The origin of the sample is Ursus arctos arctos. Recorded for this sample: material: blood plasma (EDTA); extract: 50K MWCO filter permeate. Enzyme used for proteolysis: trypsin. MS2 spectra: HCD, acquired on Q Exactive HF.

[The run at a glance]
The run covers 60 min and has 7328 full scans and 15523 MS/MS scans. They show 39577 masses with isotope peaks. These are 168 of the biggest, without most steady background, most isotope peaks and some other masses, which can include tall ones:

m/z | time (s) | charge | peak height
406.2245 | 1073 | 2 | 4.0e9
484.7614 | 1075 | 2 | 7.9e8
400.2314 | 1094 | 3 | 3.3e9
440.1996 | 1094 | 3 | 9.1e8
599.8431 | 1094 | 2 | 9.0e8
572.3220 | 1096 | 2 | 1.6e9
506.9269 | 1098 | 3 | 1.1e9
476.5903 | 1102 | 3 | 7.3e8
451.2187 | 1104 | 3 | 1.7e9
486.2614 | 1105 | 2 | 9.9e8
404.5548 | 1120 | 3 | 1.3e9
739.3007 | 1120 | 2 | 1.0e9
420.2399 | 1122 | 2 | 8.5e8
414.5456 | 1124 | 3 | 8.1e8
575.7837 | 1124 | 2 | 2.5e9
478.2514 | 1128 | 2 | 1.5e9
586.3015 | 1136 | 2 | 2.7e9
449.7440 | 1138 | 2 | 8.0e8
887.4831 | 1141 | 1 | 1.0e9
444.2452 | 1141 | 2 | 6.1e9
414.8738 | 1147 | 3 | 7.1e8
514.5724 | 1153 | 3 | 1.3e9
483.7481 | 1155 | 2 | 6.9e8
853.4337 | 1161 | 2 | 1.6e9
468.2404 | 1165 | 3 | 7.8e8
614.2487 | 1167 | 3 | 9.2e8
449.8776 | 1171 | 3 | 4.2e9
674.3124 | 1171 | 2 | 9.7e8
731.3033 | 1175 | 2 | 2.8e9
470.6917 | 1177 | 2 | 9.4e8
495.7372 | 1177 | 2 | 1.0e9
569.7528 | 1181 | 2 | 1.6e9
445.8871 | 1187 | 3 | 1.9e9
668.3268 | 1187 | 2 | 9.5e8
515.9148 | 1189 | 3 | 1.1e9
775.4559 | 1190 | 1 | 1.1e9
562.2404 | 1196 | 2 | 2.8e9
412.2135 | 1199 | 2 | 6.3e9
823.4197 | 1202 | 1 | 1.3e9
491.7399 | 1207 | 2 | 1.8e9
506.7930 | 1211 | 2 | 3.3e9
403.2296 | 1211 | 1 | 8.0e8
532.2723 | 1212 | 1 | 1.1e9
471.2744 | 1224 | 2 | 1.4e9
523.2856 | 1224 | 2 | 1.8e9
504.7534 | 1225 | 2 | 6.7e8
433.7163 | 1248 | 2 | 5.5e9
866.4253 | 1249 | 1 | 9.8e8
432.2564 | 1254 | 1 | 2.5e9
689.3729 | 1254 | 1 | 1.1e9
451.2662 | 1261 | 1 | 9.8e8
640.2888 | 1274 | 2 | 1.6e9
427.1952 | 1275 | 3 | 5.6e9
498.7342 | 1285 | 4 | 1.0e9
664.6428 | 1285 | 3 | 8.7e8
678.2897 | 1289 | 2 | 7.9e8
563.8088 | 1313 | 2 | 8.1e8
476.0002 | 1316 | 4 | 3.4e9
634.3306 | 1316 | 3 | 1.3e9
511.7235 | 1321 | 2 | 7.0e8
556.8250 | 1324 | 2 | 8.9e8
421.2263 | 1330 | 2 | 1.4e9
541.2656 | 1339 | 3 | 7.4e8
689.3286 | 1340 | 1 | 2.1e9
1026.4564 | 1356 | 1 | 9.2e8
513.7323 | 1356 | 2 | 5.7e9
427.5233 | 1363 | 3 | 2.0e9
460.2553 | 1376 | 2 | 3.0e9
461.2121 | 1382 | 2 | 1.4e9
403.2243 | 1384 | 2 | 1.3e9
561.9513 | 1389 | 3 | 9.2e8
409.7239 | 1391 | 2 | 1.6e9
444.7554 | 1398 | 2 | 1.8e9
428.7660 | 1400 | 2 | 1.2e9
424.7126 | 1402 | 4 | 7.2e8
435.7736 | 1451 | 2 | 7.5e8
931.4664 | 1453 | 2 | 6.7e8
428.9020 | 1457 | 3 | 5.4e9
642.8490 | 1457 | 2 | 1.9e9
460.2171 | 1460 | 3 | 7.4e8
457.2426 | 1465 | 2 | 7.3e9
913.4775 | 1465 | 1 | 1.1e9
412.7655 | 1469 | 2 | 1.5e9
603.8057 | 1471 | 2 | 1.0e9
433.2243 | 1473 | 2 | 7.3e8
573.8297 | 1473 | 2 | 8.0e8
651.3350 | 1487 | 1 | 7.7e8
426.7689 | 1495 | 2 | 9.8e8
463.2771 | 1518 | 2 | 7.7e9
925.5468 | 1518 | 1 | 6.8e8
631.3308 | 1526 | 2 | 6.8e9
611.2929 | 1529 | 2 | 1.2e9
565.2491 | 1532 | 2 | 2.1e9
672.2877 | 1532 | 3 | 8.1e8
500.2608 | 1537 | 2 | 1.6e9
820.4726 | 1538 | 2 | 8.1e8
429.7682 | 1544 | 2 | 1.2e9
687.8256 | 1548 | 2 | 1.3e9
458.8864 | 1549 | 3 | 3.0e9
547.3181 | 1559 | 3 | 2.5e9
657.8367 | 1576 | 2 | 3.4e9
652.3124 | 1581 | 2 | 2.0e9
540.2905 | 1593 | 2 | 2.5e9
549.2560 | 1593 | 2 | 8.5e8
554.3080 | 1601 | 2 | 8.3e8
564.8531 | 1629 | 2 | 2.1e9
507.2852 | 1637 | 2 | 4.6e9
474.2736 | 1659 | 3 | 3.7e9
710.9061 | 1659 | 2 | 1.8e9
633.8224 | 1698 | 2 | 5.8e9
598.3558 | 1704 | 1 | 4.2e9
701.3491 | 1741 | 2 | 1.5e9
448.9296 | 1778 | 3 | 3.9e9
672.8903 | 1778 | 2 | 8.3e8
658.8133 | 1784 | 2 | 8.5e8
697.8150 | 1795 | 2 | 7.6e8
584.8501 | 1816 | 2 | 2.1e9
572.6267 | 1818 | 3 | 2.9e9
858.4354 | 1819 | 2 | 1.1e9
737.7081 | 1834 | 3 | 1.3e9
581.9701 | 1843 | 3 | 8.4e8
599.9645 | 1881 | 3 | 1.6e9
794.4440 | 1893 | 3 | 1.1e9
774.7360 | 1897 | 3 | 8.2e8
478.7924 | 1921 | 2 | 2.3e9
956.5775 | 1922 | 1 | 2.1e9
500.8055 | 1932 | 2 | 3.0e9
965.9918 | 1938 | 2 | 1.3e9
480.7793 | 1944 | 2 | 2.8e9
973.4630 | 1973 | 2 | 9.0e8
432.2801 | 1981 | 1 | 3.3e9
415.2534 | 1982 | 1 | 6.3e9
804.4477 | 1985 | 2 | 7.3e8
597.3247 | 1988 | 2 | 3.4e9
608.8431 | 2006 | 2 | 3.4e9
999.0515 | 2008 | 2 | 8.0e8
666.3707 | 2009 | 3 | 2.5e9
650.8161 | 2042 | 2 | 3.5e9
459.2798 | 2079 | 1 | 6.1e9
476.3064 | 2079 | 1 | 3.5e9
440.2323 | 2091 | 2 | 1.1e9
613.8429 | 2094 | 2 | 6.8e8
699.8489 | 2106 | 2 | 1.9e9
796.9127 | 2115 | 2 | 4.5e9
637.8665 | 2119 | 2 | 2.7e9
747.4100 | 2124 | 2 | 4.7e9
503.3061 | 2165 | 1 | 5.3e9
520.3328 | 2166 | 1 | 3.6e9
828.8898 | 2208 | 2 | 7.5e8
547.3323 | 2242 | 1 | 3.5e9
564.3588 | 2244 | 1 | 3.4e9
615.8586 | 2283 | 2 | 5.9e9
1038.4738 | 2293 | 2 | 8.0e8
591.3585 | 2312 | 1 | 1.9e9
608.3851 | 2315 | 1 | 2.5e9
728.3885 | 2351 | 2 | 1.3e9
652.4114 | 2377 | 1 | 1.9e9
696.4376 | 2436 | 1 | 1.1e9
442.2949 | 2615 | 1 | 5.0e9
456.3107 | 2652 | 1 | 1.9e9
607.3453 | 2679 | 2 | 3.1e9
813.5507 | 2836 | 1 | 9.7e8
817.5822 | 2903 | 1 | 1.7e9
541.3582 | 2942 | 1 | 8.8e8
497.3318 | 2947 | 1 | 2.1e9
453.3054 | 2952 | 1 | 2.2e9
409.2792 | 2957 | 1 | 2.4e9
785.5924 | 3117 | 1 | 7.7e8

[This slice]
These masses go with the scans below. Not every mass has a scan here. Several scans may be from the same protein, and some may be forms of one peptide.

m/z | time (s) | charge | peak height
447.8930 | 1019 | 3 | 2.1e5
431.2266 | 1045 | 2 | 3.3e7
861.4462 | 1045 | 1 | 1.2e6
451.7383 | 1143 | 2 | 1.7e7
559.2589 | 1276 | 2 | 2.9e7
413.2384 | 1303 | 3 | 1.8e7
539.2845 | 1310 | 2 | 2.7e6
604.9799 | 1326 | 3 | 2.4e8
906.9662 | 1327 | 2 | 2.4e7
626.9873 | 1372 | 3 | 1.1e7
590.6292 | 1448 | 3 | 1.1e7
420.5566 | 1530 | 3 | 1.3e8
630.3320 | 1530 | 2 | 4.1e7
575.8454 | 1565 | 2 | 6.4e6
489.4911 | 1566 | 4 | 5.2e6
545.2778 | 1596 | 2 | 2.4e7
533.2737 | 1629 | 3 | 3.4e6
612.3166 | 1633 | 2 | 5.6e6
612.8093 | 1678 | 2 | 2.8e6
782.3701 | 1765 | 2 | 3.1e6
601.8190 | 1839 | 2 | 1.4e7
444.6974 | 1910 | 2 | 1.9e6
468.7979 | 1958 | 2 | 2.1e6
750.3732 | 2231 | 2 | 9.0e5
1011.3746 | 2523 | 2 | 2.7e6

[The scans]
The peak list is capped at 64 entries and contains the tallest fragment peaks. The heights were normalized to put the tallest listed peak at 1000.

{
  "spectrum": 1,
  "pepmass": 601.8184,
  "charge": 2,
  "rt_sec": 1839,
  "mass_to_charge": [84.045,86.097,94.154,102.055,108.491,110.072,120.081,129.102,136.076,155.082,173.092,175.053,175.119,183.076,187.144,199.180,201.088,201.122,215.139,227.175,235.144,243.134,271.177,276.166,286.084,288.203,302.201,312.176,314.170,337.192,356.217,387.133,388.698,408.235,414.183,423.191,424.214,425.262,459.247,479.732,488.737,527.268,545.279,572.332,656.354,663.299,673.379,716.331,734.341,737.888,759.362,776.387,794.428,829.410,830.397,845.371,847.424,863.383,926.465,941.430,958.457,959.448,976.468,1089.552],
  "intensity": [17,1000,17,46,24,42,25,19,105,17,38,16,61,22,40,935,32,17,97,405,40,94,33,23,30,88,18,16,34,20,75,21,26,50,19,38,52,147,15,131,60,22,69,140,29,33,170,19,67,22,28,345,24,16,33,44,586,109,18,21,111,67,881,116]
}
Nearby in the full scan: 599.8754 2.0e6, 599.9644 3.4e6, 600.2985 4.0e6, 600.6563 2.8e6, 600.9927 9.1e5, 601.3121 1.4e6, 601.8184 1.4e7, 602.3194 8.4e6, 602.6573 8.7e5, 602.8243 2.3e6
Proposed peptide: LLEACTFHRL
Certainty: very high, 99%
Other contenders: nothing close
From: Serotransferrin (TF, A0A452RUE7, Ursus americanus)
Matched peaks: Imm-L/I at 86.097 | a2 at 199.180 | y8 at 976.468 | y7 at 847.424 | b2 at 227.175 | y6 at 776.387 | y5 at 673.379 | y3 at 425.262 | y4 at 572.332 | y8-H2O^2 at 479.732 | y9 at 1089.552 | y8-H2O at 958.457 | int(LE-CO) at 215.139 | int(LE) at 243.134 | y2 at 288.203 | b3 at 356.217 | y9^2 at 545.279 | y8-NH3 at 959.448 | y8^2 at 488.737 | y7^2 at 424.214 | y3-NH3 at 408.235 | Imm-E at 102.055 | Imm-H at 110.072 | int(EA-CO) at 173.092 | int(LEA) at 314.170 | y7-NH3 at 830.397 | y2-NH3 at 271.177 | int(EA) at 201.088 | y5-NH3 at 656.354 | y6-NH3 at 759.362 | y6^2 at 388.698 | Imm-F at 120.081 | b9-H2O^2 at 527.268 | int(EA-H2O) at 183.076 | y5^2 at 337.192 | Imm-E-H2O at 84.045 | int(AC) at 175.053 | y7-H2O at 829.410

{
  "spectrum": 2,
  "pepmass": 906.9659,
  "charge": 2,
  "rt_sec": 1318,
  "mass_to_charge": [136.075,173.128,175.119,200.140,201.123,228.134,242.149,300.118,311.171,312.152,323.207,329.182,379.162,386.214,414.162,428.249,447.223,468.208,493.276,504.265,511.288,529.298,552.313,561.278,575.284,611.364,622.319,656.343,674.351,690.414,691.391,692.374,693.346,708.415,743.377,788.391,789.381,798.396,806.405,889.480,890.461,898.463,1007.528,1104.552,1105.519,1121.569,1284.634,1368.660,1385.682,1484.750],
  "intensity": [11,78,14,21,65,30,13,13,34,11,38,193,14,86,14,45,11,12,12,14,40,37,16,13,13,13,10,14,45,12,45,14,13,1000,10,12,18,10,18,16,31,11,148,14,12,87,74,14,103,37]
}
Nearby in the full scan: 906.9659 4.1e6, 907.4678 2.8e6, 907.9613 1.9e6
Proposed peptide: SIQVTYNPSDPPKPNR
Certainty: moderate, 75%
Other contenders: nothing close
Matched peaks: y6 at 708.415 | b3 at 329.182 | y9 at 1007.528 | y12 at 1385.682 | y10 at 1121.569 | y3 at 386.214 | a2 at 173.128 | y11 at 1284.634 | b2 at 201.123 | b6-H2O at 674.351 | b4 at 428.249 | y6-NH3 at 691.391 | b5-H2O at 511.288 | int(PPK) at 323.207 | b5 at 529.298 | y13 at 1484.750 | b3-H2O at 311.171 | int(QV) at 228.134 | int(QV-CO) at 200.140 | b7 at 806.405 | b7-NH3 at 789.381 | int(NPSD) at 414.162 | int(TYN) at 379.162 | y12-NH3 at 1368.660 | y9^2 at 504.265 | y1 at 175.119 | y10-NH3 at 1104.552 | y12^2 at 693.346 | y5 at 611.364 | int(PSD) at 300.118 | int(IQ) at 242.149 | b10 at 1105.519 | b7-H2O at 788.391 | Imm-Y at 136.075 | y8-NH3^2 at 447.223 | b3-NH3 at 312.152 | int(PSDPPK) at 622.319 | y14-NH3^2 at 798.396

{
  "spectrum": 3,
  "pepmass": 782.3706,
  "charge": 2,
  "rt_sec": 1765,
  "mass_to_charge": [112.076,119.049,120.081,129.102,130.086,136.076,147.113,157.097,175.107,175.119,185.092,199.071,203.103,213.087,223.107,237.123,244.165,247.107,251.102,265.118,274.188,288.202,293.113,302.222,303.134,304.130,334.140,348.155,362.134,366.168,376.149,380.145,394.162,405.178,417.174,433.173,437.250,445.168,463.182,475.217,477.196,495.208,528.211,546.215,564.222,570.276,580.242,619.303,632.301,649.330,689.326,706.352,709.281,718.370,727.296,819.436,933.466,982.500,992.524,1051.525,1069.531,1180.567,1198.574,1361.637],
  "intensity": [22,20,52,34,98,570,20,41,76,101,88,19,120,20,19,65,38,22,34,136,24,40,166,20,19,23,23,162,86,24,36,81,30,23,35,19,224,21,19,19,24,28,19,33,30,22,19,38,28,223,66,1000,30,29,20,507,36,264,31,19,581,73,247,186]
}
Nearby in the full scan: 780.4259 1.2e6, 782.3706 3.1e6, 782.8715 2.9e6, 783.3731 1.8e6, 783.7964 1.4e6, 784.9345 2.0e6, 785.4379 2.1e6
Proposed peptide: TTYESYLGPDYVR
Certainty: very high, 99%
Other contenders: nothing close
From: Serotransferrin (TF, A0A452RUE7, Ursus americanus)
Matched peaks: y6 at 706.352 | y9 at 1069.531 | Imm-Y at 136.076 | y7 at 819.436 | y8 at 982.500 | y10 at 1198.574 | y3 at 437.250 | y5 at 649.330 | y11 at 1361.637 | int(YE) at 293.113 | b3-H2O at 348.155 | int(TY) at 265.118 | b2 at 203.103 | y1 at 175.119 | b2-H2O at 185.092 | int(YES-H2O) at 362.134 | int(YES) at 380.145 | a2 at 175.107 | y10-H2O at 1180.567 | y6-NH3 at 689.326 | int(TY-CO) at 237.123 | int(PDY) at 376.149 | int(SY) at 251.102 | int(TYE) at 394.162 | y5-NH3 at 632.301 | b4 at 495.208 | y2 at 274.188 | b3 at 366.168 | b4-H2O at 477.196 | int(TY-H2O) at 247.107 | b6-H2O at 727.296 | int(PD) at 213.087 | int(GPDY) at 433.173 | y9-H2O at 1051.525 | int(PDYV) at 475.217 | int(SY-CO) at 223.107

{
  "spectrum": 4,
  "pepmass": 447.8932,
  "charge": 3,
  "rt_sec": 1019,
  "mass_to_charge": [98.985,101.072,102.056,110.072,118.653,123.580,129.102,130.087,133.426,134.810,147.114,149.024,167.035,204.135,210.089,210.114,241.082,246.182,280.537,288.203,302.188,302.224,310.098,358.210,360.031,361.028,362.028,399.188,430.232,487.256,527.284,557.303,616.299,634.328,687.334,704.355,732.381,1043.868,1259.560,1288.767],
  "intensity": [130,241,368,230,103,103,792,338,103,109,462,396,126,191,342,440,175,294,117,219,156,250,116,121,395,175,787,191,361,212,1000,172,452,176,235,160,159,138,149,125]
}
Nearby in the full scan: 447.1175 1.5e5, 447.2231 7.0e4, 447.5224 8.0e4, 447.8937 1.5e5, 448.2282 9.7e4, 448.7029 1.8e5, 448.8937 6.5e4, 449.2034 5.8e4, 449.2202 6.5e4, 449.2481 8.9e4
Proposed peptide: KTGAEEAQPPEGK
Certainty: very high, 99%
Other contenders: nothing close
From: Chromogranin-A (CHGA, A0A452RFS8, Ursus americanus)
Matched peaks: y5 at 527.284 | y1-H2O at 129.102 | y1 at 147.114 | b6 at 616.299 | Imm-E at 102.056 | y4 at 430.232 | y1-NH3 at 130.087 | Imm-Q at 101.072 | b7 at 687.334 | b5 at 487.256 | y2 at 204.135 | b4 at 358.210

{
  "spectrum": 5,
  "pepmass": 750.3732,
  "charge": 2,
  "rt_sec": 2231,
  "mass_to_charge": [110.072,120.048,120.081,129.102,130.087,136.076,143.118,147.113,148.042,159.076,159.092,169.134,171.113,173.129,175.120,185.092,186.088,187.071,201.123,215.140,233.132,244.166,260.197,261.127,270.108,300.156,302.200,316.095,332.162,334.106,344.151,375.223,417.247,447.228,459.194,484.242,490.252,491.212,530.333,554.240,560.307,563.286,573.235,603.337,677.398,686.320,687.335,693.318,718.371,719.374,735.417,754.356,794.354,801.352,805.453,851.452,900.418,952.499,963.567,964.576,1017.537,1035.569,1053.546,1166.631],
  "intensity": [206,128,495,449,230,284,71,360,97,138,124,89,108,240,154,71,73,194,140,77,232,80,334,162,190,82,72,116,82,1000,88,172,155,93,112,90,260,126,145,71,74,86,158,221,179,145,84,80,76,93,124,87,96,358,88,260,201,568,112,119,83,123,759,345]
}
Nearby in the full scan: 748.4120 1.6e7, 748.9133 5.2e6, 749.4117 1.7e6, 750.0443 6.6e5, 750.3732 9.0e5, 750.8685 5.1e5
Proposed peptide: DAM(ox)LTTTFLDDIK
Certainty: high, 90%
Other contenders: nothing close
From: Complement component C9 (C9, A0A384C7Q7, Ursus maritimus)
Matched peaks: b3 at 334.106 | y9 at 1053.546 | y8 at 952.499 | Imm-F at 120.081 | y1-H2O at 129.102 | y1 at 147.113 | y10 at 1166.631 | y2 at 260.197 | y4 at 490.252 | y7 at 851.452 | int(M(ox)L-CO) at 233.132 | y1-NH3 at 130.087 | y5 at 603.337 | b2 at 187.071 | b3-CH4SO at 270.108 | y3 at 375.223 | int(M(ox)L) at 261.127 | a2 at 159.076 | int(FLDD) at 491.212 | b3-H2O at 316.095 | b5-CH4SO at 484.242 | int(AM(ox)L) at 332.162 | int(LT) at 215.140 | p-CH4SO^2 at 718.371

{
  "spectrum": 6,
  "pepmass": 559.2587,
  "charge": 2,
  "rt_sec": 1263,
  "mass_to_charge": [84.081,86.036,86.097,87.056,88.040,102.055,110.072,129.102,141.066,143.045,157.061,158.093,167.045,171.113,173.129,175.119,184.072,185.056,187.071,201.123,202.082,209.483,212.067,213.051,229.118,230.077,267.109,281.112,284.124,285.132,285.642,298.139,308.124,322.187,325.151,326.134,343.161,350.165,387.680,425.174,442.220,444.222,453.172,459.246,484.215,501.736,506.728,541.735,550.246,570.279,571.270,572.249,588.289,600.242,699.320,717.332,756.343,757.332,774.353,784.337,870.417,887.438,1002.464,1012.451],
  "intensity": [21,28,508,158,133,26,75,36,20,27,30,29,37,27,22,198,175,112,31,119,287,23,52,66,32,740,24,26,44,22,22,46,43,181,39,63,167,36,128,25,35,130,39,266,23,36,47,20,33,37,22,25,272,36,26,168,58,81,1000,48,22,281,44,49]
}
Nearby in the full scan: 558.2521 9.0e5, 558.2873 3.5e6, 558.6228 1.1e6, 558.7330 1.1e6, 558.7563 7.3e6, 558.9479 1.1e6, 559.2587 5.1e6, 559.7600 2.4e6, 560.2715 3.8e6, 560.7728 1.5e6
Proposed peptide: NDLHHGMHR as its M+1 isotope
Certainty: high, 90%
Other contenders: nothing close
From: Stabilin-2 (STAB2, A0A452QQ94, Ursus americanus)
Matched peaks: y6 at 774.353 | b2 at 230.077 | Imm-L/I at 86.097 | a2 at 202.082 | y7 at 887.438 | y1 at 175.119 | b3 at 343.161 | a1 at 87.056 | Imm-D at 88.040 | y7^2 at 444.222 | y6^2 at 387.680 | int(DL-CO) at 201.123 | y6-NH3 at 757.332 | Imm-H at 110.072 | b2-NH3 at 213.051 | b3-NH3 at 326.134 | b2-H2O at 212.067 | y8 at 1002.464 | b3-H2O at 325.151 | y8^2 at 501.736 | p-NH3^2 at 550.246 | int(DL) at 229.118 | y1-NH3 at 158.093 | y7-NH3 at 870.417

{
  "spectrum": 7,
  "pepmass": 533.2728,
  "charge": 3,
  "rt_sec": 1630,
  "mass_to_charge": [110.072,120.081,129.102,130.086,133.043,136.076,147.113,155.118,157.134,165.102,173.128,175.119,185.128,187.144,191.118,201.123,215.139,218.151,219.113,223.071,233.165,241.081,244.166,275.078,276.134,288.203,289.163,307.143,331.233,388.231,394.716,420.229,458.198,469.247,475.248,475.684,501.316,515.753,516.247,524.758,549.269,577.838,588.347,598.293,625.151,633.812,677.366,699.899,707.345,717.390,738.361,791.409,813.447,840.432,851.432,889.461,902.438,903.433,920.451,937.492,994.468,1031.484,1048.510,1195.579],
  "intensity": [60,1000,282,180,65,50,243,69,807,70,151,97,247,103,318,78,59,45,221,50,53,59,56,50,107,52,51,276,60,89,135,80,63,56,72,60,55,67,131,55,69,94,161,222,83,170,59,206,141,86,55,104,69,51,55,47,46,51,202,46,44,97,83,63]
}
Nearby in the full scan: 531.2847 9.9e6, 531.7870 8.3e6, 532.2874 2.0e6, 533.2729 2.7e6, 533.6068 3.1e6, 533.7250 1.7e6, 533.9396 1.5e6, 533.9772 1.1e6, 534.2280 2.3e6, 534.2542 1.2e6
Proposed peptide: ALFAFQENKEIC(cam)K
Certainty: very high, 99%
Other contenders: nothing close
From: Complement component 4 binding protein beta (C4BPB, A0A452S6F2, Ursus americanus)
Matched peaks: Imm-F at 120.081 | a2 at 157.134 | int(FA-CO) at 191.118 | y1-H2O at 129.102 | y2 at 307.143 | b2 at 185.128 | y1 at 147.113 | y9^2 at 598.293 | int(FA) at 219.113 | y7 at 920.451 | y1-NH3 at 130.086 | y10^2 at 633.812 | y11^2 at 707.345 | y8-NH3^2 at 516.247 | int(FQ) at 276.134 | y6 at 791.409 | y8-NH3 at 1031.484 | y8 at 1048.510 | y3 at 420.229 | y4 at 549.269 | y8-H2O^2 at 515.753 | Imm-C(cam) at 133.043 | y9 at 1195.579 | y5 at 677.366 | y8^2 at 524.758 | b8-H2O at 903.433 | y7-H2O at 902.438

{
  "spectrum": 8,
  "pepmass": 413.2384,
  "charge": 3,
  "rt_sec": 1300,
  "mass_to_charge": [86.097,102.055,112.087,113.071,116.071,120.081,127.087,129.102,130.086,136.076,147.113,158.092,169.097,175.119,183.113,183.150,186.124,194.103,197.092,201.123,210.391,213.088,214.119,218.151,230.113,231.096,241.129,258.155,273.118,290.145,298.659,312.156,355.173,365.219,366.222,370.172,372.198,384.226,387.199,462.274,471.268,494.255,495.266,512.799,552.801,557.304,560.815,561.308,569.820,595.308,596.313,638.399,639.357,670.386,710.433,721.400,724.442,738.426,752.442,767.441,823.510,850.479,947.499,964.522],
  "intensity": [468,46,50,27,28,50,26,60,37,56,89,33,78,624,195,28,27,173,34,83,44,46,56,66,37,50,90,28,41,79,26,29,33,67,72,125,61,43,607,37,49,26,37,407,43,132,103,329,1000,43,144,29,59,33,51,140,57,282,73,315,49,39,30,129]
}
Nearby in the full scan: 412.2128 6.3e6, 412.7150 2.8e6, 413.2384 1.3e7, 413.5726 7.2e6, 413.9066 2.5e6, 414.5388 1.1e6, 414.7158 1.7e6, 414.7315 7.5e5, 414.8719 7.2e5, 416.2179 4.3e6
Proposed peptide: VNTRPLGIPDR
Certainty: moderate, 75%
Other contenders: nothing close
Matched peaks: y10^2 at 569.820 | y1 at 175.119 | y3 at 387.199 | Imm-L/I at 86.097 | y9^2 at 512.799 | y10-NH3^2 at 561.308 | y7 at 767.441 | b7 at 738.426 | y3^2 at 194.103 | b7-NH3 at 721.400 | y5 at 557.304 | y3-NH3 at 370.172 | y10-H2O^2 at 560.815 | y2 at 290.145 | int(NTR) at 372.198 | b2 at 214.119 | a7 at 710.433 | Imm-R-NH3 at 112.087 | b4 at 471.268 | int(PD) at 213.088 | y7^2 at 384.226 | y2-NH3 at 273.118 | y8^2 at 462.274 | b2-NH3 at 197.092 | y1-NH3 at 158.092 | y6 at 670.386 | int(TR) at 258.155 | a2 at 186.124

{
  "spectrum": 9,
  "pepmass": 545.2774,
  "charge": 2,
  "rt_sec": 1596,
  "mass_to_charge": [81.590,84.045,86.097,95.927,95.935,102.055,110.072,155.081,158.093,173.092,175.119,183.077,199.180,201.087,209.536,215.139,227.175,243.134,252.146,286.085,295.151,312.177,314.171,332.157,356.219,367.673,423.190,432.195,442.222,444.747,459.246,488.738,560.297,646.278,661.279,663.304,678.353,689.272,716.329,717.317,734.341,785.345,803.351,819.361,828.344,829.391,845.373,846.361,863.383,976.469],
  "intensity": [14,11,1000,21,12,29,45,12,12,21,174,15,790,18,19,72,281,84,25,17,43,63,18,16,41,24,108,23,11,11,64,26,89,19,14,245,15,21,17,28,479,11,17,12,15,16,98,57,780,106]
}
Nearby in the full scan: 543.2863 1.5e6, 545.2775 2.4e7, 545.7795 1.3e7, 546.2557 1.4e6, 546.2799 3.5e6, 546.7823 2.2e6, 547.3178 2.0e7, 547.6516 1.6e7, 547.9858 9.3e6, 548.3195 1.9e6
Relative to scan 1, this peptide measures about 113.08 Da lighter. The peaks in common include scan 1's b2 and b3. Moved by the same mass: scan 1's y2 to 175.119 (y1 here), y3 to 312.177 (y2 here), y4 to 459.246 (y3 here), y5 to 560.297 (y4 here), y6 to 663.304 (y5 here).
Proposed peptide: LLEACTFHR
Certainty: very high, 99%
Other contenders: nothing close
From: Serotransferrin (TF, A0A452RUE7, Ursus americanus)
Matched peaks: Imm-L/I at 86.097 | a2 at 199.180 | y7 at 863.383 | y6 at 734.341 | b2 at 227.175 | y5 at 663.304 | y1 at 175.119 | y7-H2O^2 at 423.190 | y8 at 976.469 | y7-H2O at 845.373 | y4 at 560.297 | int(LE) at 243.134 | int(LE-CO) at 215.139 | y3 at 459.246 | y2 at 312.177 | y7-NH3 at 846.361 | Imm-H at 110.072 | y2-NH3 at 295.151 | b3 at 356.219 | Imm-E at 102.055 | y6-NH3 at 717.317 | y8^2 at 488.738 | y6^2 at 367.673 | y7^2 at 432.195 | int(EA-CO) at 173.092 | y5-NH3 at 646.278 | int(LEA) at 314.171 | int(EA) at 201.087 | y6-H2O at 716.329 | y5^2 at 332.157 | int(EA-H2O) at 183.077 | y1-NH3 at 158.093 | Imm-E-H2O at 84.045 | y3-NH3 at 442.222

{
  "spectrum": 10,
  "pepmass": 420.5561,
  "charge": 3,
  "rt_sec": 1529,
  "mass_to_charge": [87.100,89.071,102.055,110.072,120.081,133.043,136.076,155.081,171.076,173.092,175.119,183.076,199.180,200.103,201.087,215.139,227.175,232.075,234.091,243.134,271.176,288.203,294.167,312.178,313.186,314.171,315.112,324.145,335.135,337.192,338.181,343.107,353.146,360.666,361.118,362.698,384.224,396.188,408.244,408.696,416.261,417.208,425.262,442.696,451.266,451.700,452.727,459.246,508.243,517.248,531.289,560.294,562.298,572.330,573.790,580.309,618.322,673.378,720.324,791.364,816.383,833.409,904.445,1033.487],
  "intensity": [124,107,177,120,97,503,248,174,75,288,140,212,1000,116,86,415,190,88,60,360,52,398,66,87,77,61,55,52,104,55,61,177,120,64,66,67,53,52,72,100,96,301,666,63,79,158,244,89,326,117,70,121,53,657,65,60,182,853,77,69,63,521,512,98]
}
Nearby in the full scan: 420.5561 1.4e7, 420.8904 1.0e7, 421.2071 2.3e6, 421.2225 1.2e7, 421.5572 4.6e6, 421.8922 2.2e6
Compared with scan 1, this peptide measures about 57.02 Da heavier. Shared peaks include that scan's b2, y2, y3, y4, y5 and y5^2. Moved by the same mass, divided by the ion's charge: that scan's y6 to 833.409, y6^2 to 417.208, y7 to 904.445, y7^2 to 452.727, y8 to 1033.487.
Proposed peptide: LLEAC(cam)TFHRL
Certainty: very high, 99%
Other contenders: nothing close
From: Serotransferrin (TF, A0A452RUE7, Ursus americanus)
Matched peaks: a2 at 199.180 | y5 at 673.378 | y3 at 425.262 | y4 at 572.330 | y6 at 833.409 | y7 at 904.445 | Imm-C(cam) at 133.043 | int(LE-CO) at 215.139 | y2 at 288.203 | int(LE) at 243.134 | y8-H2O^2 at 508.243 | y6^2 at 417.208 | int(EA-CO) at 173.092 | y7^2 at 452.727 | int(EA-H2O) at 183.076 | b2 at 227.175 | int(EAC(cam)-H2O) at 343.107 | Imm-E at 102.055 | Imm-H at 110.072 | y8^2 at 517.248 | y6-NH3^2 at 408.696 | y8 at 1033.487 | Imm-F at 120.081 | int(AC(cam)) at 232.075 | int(EA) at 201.087 | int(EAC(cam)) at 361.118 | int(HR) at 294.167 | y9^2 at 573.790 | y6-NH3 at 816.383 | int(LEA) at 314.171 | y5^2 at 337.192 | y2-NH3 at 271.176
Looks chimeric with: AQLAPYSDQLR, 3+, precursor 421.22. Ions: y1 at 175.119 | b2 at 200.103 | b3 at 313.186 | b4 at 384.224 | y3 at 416.261 | y4 at 531.289 | y5 at 618.322

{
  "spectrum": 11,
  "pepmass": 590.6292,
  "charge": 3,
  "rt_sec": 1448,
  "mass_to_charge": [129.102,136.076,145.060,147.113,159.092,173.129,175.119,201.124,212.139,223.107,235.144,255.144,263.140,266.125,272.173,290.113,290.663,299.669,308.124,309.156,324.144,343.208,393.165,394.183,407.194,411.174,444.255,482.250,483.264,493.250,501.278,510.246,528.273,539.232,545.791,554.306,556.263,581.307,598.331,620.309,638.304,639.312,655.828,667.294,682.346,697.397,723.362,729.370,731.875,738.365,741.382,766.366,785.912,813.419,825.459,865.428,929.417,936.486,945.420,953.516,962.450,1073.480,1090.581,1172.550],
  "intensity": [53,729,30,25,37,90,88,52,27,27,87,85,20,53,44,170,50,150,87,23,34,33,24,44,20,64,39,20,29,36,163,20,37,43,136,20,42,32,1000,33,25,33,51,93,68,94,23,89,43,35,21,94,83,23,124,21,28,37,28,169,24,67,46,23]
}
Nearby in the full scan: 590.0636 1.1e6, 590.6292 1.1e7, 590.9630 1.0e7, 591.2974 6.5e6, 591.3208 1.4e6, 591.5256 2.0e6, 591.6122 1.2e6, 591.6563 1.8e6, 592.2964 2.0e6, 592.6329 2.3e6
Proposed peptide: GSYVSWHQQVPGTAPR
Certainty: moderate, 75%
Other contenders: nothing close
Matched peaks: y6 at 598.331 | Imm-Y at 136.076 | b3-H2O at 290.113 | y9 at 953.516 | y5 at 501.278 | y6^2 at 299.669 | y10^2 at 545.791 | y8 at 825.459 | y7 at 697.397 | y1 at 175.119 | int(YV-CO) at 235.144 | b3 at 308.124 | y2-NH3 at 255.144 | y12^2 at 682.346 | b9 at 1073.480 | int(HQ) at 266.125 | y6-H2O^2 at 290.663 | y10 at 1090.581 | int(HQQ) at 394.183 | y2 at 272.173 | int(SWHQ) at 539.232 | y13^2 at 731.875 | y4 at 444.255 | Imm-W at 159.092 | y9-NH3 at 936.486 | int(HQQV) at 493.250 | int(WH) at 324.144 | y3 at 343.208 | y6-NH3 at 581.307 | b2 at 145.060 | y5-H2O at 483.264 | b8 at 945.420 | y14^2 at 813.419 | b10 at 1172.550 | y13-NH3^2 at 723.362 | int(VSWH) at 510.246 | int(YV) at 263.140 | b4 at 407.194

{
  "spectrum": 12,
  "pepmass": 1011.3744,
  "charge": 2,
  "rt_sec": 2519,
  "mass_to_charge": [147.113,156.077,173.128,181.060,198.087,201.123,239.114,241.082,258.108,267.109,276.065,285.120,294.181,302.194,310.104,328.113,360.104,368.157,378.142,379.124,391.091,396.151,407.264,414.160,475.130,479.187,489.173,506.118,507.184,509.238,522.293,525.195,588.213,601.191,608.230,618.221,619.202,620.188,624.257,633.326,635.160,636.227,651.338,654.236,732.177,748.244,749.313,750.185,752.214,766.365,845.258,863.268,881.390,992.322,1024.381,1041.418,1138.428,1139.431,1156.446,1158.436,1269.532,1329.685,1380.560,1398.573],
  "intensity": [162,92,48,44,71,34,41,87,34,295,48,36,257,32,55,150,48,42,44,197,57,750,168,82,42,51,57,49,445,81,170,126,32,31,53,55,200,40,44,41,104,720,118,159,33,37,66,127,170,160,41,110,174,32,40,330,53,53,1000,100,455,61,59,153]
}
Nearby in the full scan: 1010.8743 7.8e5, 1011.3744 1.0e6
Proposed peptide: unidentified

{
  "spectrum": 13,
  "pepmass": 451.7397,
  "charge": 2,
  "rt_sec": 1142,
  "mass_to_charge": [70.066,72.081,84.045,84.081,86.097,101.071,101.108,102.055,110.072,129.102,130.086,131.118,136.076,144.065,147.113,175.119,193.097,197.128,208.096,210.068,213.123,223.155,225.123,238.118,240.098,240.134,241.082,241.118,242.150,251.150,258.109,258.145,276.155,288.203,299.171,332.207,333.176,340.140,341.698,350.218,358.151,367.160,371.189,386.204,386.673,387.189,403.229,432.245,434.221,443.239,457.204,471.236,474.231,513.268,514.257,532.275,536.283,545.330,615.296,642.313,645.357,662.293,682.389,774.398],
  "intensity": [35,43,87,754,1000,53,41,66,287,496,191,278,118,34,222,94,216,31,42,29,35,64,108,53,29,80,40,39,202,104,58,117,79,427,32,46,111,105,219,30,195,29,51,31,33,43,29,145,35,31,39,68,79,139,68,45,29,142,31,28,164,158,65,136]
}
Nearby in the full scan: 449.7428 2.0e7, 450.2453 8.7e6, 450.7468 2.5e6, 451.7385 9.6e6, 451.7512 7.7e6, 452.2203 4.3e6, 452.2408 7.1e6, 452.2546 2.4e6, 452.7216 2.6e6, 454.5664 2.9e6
Proposed peptide: GYHLVGEK
Certainty: very high, 99%
Other contenders: nothing close
From: Complement component 4 binding protein beta (C4BPB, A0A452S6F2, Ursus americanus)
Matched peaks: Imm-L/I at 86.097 | Imm-K-NH3 at 84.081 | y1-H2O at 129.102 | Imm-H at 110.072 | y1 at 147.113 | y6^2 at 341.698 | a2 at 193.097 | b3 at 358.151 | y1-NH3 at 130.086 | y4 at 432.245 | y5 at 545.330 | Imm-Y at 136.076 | y2-H2O at 258.145 | y3 at 333.176 | b3-H2O at 340.140 | int(HL) at 251.150 | Imm-E-H2O at 84.045 | y2 at 276.155 | b4 at 471.236 | Imm-E at 102.055 | y6 at 682.389 | int(HL-CO) at 223.155 | Imm-V at 72.081 | Imm-K at 101.108 | a4 at 443.239 | int(HLV) at 350.218

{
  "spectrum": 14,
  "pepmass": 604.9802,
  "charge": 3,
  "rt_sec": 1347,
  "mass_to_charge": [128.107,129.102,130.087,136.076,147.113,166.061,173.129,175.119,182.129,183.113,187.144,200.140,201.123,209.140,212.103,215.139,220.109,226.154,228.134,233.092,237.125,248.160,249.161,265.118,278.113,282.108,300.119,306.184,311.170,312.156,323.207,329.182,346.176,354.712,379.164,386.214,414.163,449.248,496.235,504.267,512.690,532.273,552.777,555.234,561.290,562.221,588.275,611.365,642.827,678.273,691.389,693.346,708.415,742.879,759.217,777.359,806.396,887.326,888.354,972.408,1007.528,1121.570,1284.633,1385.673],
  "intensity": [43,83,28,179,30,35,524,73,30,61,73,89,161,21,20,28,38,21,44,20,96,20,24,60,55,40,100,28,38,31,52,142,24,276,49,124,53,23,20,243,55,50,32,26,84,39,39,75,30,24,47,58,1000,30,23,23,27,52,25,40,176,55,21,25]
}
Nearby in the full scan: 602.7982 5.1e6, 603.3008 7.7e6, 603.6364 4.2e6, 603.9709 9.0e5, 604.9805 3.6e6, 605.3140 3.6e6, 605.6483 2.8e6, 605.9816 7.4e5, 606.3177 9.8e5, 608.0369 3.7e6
Proposed peptide: SIQVTYNPSDPPKPNR
Certainty: moderate, 75%
Other contenders: nothing close
Matched peaks: y6 at 708.415 | a2 at 173.129 | y6^2 at 354.712 | y9^2 at 504.267 | Imm-Y at 136.076 | y9 at 1007.528 | b2 at 201.123 | b3 at 329.182 | y3 at 386.214 | int(PSD) at 300.119 | int(TY-CO) at 237.125 | int(QV-CO) at 200.140 | y10^2 at 561.290 | y5 at 611.365 | y1 at 175.119 | b2-H2O at 183.113 | int(TY) at 265.118 | y12^2 at 693.346 | int(YN) at 278.113 | y10 at 1121.570 | int(NPSD) at 414.163 | int(PPK) at 323.207 | int(TYN) at 379.164 | y6-NH3 at 691.389 | int(QV) at 228.134 | int(PSD-H2O) at 282.108 | b3-H2O at 311.170 | y10-NH3^2 at 552.777 | b3-NH3 at 312.156 | y11^2 at 642.827 | y13^2 at 742.879 | y5^2 at 306.184 | y12 at 1385.673 | int(PK) at 226.154 | y11 at 1284.633 | int(NP) at 212.103

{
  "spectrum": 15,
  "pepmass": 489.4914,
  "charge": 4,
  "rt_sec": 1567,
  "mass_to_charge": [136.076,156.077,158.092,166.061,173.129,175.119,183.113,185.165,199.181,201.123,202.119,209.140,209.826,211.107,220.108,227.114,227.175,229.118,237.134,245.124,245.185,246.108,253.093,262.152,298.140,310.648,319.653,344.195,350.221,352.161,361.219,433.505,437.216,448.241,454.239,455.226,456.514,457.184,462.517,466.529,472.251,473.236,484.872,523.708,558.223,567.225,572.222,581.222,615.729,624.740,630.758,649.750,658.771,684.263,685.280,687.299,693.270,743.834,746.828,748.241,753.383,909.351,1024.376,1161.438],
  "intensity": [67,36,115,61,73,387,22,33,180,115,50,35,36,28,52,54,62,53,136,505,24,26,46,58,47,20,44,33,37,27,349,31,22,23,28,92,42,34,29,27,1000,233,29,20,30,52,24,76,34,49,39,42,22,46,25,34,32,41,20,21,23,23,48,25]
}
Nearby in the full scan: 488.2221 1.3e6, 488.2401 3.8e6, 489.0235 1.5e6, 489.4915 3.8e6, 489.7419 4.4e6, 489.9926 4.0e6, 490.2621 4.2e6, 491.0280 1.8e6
Proposed peptide: LIVHN(deam)GYC(cam)DGRAEHSIL
Certainty: very low, 25%
Other contenders: nothing close
From: Retinol-binding protein (RBP4, A0A8M1FFM9, Ursus maritimus), if the peptide is right
Matched peaks: a2 at 199.181 | Imm-Y at 136.076 | b2 at 227.175 | b13^2 at 743.834 | y2 at 245.185 | y13^2 at 746.828

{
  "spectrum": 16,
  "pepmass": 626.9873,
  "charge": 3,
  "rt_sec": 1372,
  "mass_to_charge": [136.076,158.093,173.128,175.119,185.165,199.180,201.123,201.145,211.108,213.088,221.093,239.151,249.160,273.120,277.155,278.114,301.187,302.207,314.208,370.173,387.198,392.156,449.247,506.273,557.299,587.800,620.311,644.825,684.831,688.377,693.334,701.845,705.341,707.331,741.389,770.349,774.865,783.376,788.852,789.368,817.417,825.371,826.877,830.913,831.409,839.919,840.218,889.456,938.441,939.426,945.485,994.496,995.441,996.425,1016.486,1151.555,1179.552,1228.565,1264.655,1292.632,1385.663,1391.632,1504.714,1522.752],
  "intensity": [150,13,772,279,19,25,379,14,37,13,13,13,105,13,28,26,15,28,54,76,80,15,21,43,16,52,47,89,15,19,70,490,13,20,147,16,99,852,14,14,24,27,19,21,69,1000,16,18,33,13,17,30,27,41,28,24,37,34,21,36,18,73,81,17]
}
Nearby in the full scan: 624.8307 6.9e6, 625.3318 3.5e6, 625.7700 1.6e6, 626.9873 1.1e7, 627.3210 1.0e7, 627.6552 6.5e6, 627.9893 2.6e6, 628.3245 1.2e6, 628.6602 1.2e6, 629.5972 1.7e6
Proposed peptide: TVIYNNYNRPSGIPDR
Certainty: moderate, 75%
Other contenders: nothing close
Matched peaks: y14^2 at 839.919 | y13^2 at 783.376 | a2 at 173.128 | y12^2 at 701.845 | b2 at 201.123 | y1 at 175.119 | Imm-Y at 136.076 | y7 at 741.389 | int(IY-CO) at 249.160 | y13-NH3^2 at 774.865 | y11^2 at 644.825 | y3 at 387.198 | y3-NH3 at 370.173 | y12-NH3^2 at 693.334 | y14-NH3^2 at 831.409 | b3 at 314.208 | y10^2 at 587.800 | y9^2 at 506.273 | y9-NH3 at 994.496 | int(IY) at 277.155 | int(YN) at 278.114 | y14-H2O^2 at 830.913 | y8^2 at 449.247 | y12-NH3 at 1385.663 | y15^2 at 889.456 | y5 at 557.299 | int(YNN) at 392.156 | y2-NH3 at 273.120 | int(PD) at 213.088 | y1-NH3 at 158.093

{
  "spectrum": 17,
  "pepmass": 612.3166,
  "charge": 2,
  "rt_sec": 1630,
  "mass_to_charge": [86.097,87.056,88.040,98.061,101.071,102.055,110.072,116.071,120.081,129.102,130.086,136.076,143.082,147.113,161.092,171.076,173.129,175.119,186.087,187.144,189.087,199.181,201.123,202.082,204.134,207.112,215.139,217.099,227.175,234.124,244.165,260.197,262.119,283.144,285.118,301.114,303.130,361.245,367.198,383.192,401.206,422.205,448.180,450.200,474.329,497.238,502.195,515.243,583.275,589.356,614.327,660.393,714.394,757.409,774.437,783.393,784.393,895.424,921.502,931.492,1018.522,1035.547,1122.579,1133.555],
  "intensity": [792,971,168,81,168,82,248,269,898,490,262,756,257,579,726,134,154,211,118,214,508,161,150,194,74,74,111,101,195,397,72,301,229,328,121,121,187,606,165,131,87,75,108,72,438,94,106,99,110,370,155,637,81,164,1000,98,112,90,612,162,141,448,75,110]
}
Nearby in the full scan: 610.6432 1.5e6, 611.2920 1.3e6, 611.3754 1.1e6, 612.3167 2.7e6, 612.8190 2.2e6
Proposed peptide: TSNFNADITLK
Certainty: very high, 99%
Other contenders: nothing close
From: Complement component C9 (C9, A0A384C7Q7, Ursus maritimus)
Matched peaks: y7 at 774.437 | Imm-N at 87.056 | Imm-F at 120.081 | Imm-L/I at 86.097 | a2 at 161.092 | y6 at 660.393 | y8 at 921.502 | y3 at 361.245 | y1 at 147.113 | b2 at 189.087 | y1-H2O at 129.102 | y9 at 1035.547 | y4 at 474.329 | int(NF-CO) at 234.124 | y5 at 589.356 | y2 at 260.197 | y1-NH3 at 130.086 | int(NF) at 262.119 | int(IT-CO) at 187.144 | int(SN) at 202.082 | b3 at 303.130 | Imm-D at 88.040 | y7-NH3 at 757.409 | y9-NH3 at 1018.522 | b2-H2O at 171.076 | b3-H2O at 285.118 | int(NAD) at 301.114 | int(NA) at 186.087 | int(IT) at 215.139 | int(FNAD) at 448.180 | int(ADIT) at 401.206 | y10 at 1122.579 | a4 at 422.205 | b4 at 450.200

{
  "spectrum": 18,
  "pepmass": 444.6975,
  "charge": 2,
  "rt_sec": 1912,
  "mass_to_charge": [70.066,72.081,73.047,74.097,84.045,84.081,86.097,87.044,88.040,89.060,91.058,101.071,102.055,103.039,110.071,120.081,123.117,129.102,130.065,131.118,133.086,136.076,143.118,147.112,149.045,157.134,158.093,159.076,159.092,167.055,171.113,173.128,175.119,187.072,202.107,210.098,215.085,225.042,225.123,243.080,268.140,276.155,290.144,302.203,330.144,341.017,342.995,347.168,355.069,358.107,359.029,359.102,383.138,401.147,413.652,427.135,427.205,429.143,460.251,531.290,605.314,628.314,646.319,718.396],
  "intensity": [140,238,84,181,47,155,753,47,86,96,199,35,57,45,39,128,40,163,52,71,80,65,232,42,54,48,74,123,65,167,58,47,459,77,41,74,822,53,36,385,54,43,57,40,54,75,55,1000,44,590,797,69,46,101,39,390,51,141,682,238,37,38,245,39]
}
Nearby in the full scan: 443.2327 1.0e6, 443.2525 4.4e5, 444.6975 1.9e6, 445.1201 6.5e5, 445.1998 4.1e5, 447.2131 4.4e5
Proposed peptide: C(pyrocam)VDALGDR
Certainty: moderate, 75%
Other contenders: nothing close
From: Complement component C9 (C9, A0A384C7Q7, Ursus maritimus), if the peptide is right
Matched peaks: y3 at 347.168 | a2 at 215.085 | Imm-L/I at 86.097 | y4 at 460.251 | b3 at 358.107 | y1 at 175.119 | b2 at 243.080 | y6 at 646.319 | Imm-V at 72.081 | y5 at 531.290 | int(LG-CO) at 143.118 | b4 at 429.143 | int(DA-CO) at 159.076 | a4 at 401.147 | Imm-D at 88.040 | int(DA) at 187.072 | y1-NH3 at 158.093 | int(LG) at 171.113 | y2 at 290.144 | y3-NH3 at 330.144

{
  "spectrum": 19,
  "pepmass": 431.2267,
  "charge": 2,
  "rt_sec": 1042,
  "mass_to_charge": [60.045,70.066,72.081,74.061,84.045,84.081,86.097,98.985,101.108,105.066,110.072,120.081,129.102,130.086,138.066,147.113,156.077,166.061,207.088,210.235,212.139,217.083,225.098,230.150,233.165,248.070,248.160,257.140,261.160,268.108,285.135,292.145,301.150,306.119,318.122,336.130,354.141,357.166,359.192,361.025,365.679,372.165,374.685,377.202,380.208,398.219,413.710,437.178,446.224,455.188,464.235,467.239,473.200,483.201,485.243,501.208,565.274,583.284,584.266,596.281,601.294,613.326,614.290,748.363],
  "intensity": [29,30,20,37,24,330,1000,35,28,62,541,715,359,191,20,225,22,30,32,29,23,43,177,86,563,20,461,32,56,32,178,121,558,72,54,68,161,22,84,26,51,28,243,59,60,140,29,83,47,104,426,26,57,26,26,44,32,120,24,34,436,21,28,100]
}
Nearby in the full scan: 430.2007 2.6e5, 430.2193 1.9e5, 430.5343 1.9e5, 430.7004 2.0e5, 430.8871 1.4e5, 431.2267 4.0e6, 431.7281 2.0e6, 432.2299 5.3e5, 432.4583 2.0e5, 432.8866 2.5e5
Proposed peptide: LFHSETK
Certainty: very high, 99%
Other contenders: nothing close
From: Serotransferrin (TF, A0A452RUE7, Ursus americanus)
Matched peaks: Imm-L/I at 86.097 | Imm-F at 120.081 | a2 at 233.165 | y5^2 at 301.150 | Imm-H at 110.072 | y2 at 248.160 | y5 at 601.294 | y4 at 464.235 | y1-H2O at 129.102 | Imm-K-NH3 at 84.081 | y6^2 at 374.685 | y1 at 147.113 | y1-NH3 at 130.086 | int(FH) at 285.135 | int(HS) at 225.098 | int(HSE) at 354.141 | b3 at 398.219 | y5-H2O^2 at 292.145 | y5-H2O at 583.284 | int(HSET) at 455.188 | y6 at 748.363 | y2-H2O at 230.150 | y3-H2O at 359.192 | int(HSE-H2O) at 336.130 | b3-H2O at 380.208 | y3 at 377.202 | b2 at 261.160 | y6-H2O^2 at 365.679 | y4-H2O at 446.224 | int(FHSE) at 501.208 | int(SE) at 217.083 | Imm-T at 74.061 | b5-H2O at 596.281 | int(HS-H2O) at 207.088 | int(FH-CO) at 257.140 | Imm-S at 60.045 | Imm-K at 101.108 | b5 at 614.290 | int(FHS) at 372.165 | b4-H2O at 467.239 | Imm-E-H2O at 84.045 | y5-NH3 at 584.266

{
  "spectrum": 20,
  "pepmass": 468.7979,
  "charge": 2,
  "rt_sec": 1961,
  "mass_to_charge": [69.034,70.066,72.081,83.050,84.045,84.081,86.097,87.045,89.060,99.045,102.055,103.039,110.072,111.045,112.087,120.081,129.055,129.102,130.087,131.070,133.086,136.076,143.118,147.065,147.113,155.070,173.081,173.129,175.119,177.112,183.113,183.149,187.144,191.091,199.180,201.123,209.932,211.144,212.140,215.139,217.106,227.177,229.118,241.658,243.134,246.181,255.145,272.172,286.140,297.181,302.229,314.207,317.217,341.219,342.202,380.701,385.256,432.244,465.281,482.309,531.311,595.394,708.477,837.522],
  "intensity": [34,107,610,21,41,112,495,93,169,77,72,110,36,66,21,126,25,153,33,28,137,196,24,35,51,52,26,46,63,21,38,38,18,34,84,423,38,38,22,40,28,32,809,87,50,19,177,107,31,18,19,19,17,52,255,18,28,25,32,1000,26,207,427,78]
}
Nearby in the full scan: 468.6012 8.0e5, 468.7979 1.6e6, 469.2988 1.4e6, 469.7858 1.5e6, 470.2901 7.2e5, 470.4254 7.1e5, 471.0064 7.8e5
Proposed peptide: VELLPLPR
Certainty: very high, 99%
Other contenders: nothing close
From: Intercellular adhesion molecule 3 (ICAM3, A0A452S2K3, Ursus americanus)
Matched peaks: y4 at 482.309 | b2 at 229.118 | Imm-V at 72.081 | Imm-L/I at 86.097 | y6 at 708.477 | a2 at 201.123 | b3 at 342.202 | y5 at 595.394 | y2-NH3 at 255.145 | y2 at 272.172 | Imm-P at 70.066 | y4^2 at 241.658 | int(LL-CO) at 199.180 | y7 at 837.522 | Imm-E at 102.055 | y1 at 175.119 | int(EL) at 243.134 | Imm-E-H2O at 84.045 | int(EL-CO) at 215.139 | int(LP) at 211.144 | int(LP-CO) at 183.149 | y4-NH3 at 465.281 | int(LL) at 227.177 | y3 at 385.256 | Imm-R-NH3 at 112.087 | a3 at 314.207

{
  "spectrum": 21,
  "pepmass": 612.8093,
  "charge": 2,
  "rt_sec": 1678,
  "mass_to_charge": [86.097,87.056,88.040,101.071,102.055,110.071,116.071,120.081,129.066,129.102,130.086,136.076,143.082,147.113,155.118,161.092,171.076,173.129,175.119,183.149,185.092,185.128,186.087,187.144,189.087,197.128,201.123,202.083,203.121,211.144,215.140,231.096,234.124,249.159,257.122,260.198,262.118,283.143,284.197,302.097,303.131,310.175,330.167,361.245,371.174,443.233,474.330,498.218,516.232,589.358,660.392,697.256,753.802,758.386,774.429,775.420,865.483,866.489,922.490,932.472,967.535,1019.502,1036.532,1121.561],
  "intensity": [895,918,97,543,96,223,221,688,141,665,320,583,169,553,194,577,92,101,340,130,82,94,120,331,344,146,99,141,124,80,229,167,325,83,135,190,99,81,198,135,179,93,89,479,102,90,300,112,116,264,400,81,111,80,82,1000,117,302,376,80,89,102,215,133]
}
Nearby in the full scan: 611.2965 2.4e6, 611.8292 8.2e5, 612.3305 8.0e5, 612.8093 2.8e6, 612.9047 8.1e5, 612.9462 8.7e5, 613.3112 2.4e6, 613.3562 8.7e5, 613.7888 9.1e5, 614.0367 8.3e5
Against scan 17, this peptide measures about 0.99 Da heavier. The peaks in common include scan 17's b2, b3, y1, y2, y3, y4, y5 and y6. Shifted by that mass: that scan's y7 to 775.420, y8 to 922.490, y9 to 1036.532.
Proposed peptide: TSNFN(deam)ADITLK
Certainty: very high, 99%
Other contenders: nothing close
From: Complement component C9 (C9, A0A384C7Q7, Ursus maritimus)
Matched peaks: y7 at 775.420 | Imm-N at 87.056 | Imm-L/I at 86.097 | Imm-F at 120.081 | y1-H2O at 129.102 | a2 at 161.092 | y1 at 147.113 | y3 at 361.245 | y6 at 660.392 | y8 at 922.490 | b2 at 189.087 | int(IT-CO) at 187.144 | int(NF-CO) at 234.124 | y1-NH3 at 130.086 | y4 at 474.330 | y5 at 589.358 | int(IT) at 215.140 | y9 at 1036.532 | y2 at 260.198 | b3 at 303.131 | int(IT-H2O) at 197.128 | int(SN) at 202.083 | int(N(deam)AD) at 302.097 | y9-NH3 at 1019.502 | int(NF) at 262.118 | Imm-D at 88.040 | b2-H2O at 171.076 | int(DIT) at 330.167

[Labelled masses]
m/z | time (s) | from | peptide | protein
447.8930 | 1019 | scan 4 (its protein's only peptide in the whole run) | KTGAEEAQPPEGK | CHGA (rests on one peptide)
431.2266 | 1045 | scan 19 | LFHSETK | Serotransferrin (A0A452RUE7)
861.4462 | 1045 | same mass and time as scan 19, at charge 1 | LFHSETK | Serotransferrin (A0A452RUE7)
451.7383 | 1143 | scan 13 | GYHLVGEK | C4BPB
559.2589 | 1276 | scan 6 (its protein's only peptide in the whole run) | NDLHHGMHR as its M+1 isotope | STAB2 (rests on one peptide)
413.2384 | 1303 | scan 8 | VNTRPLGIPDR (uncertain) | -
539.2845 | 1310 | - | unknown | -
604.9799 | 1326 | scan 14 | SIQVTYNPSDPPKPNR (uncertain) | -
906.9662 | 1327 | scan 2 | SIQVTYNPSDPPKPNR (uncertain) | -
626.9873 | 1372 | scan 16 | TVIYNNYNRPSGIPDR (uncertain) | -
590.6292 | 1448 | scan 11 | GSYVSWHQQVPGTAPR (uncertain) | -
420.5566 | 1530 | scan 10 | LLEAC(cam)TFHRL | Serotransferrin (A0A452RUE7)
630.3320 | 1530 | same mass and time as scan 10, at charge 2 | LLEAC(cam)TFHRL | Serotransferrin (A0A452RUE7)
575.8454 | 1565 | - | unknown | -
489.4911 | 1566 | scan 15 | LIVHN(deam)GYC(cam)DGRAEHSIL (only a guess) | RBP4, if the peptide is right
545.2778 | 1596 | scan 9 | LLEACTFHR | Serotransferrin (A0A452RUE7)
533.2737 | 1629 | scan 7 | ALFAFQENKEIC(cam)K | C4BPB
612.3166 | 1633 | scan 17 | TSNFNADITLK | Complement component C9 (A0A384C7Q7)
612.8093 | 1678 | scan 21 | TSNFN(deam)ADITLK | Complement component C9 (A0A384C7Q7)
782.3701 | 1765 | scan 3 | TTYESYLGPDYVR | Serotransferrin (A0A452RUE7)
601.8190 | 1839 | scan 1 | LLEACTFHRL | Serotransferrin (A0A452RUE7)
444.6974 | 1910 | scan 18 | C(pyrocam)VDALGDR (uncertain) | Complement component C9 (A0A384C7Q7), if the peptide is right
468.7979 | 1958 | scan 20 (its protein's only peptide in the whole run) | VELLPLPR | ICAM3 (rests on one peptide)
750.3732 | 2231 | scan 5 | DAM(ox)LTTTFLDDIK | Complement component C9 (A0A384C7Q7)
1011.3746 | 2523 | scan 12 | unknown | -

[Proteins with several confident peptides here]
- Scans 1, 3, 9, 10 and 19: 4 peptides of Serotransferrin (TF, A0A452RUE7, Ursus americanus). These scans cover residues 651-657, 675-687 and 700-709 of its 709 residues.
- Scans 5, 17 and 21: 2 peptides of Complement component C9 (C9, A0A384C7Q7, Ursus maritimus). These scans cover residues 232-242 and 316-328 of its 570 residues. Scan 18 may belong here too.
- Scans 7 and 13: 2 peptides of Complement component 4 binding protein beta (C4BPB, A0A452S6F2, Ursus americanus). These scans cover residues 51-58 and 208-220 of its 256 residues.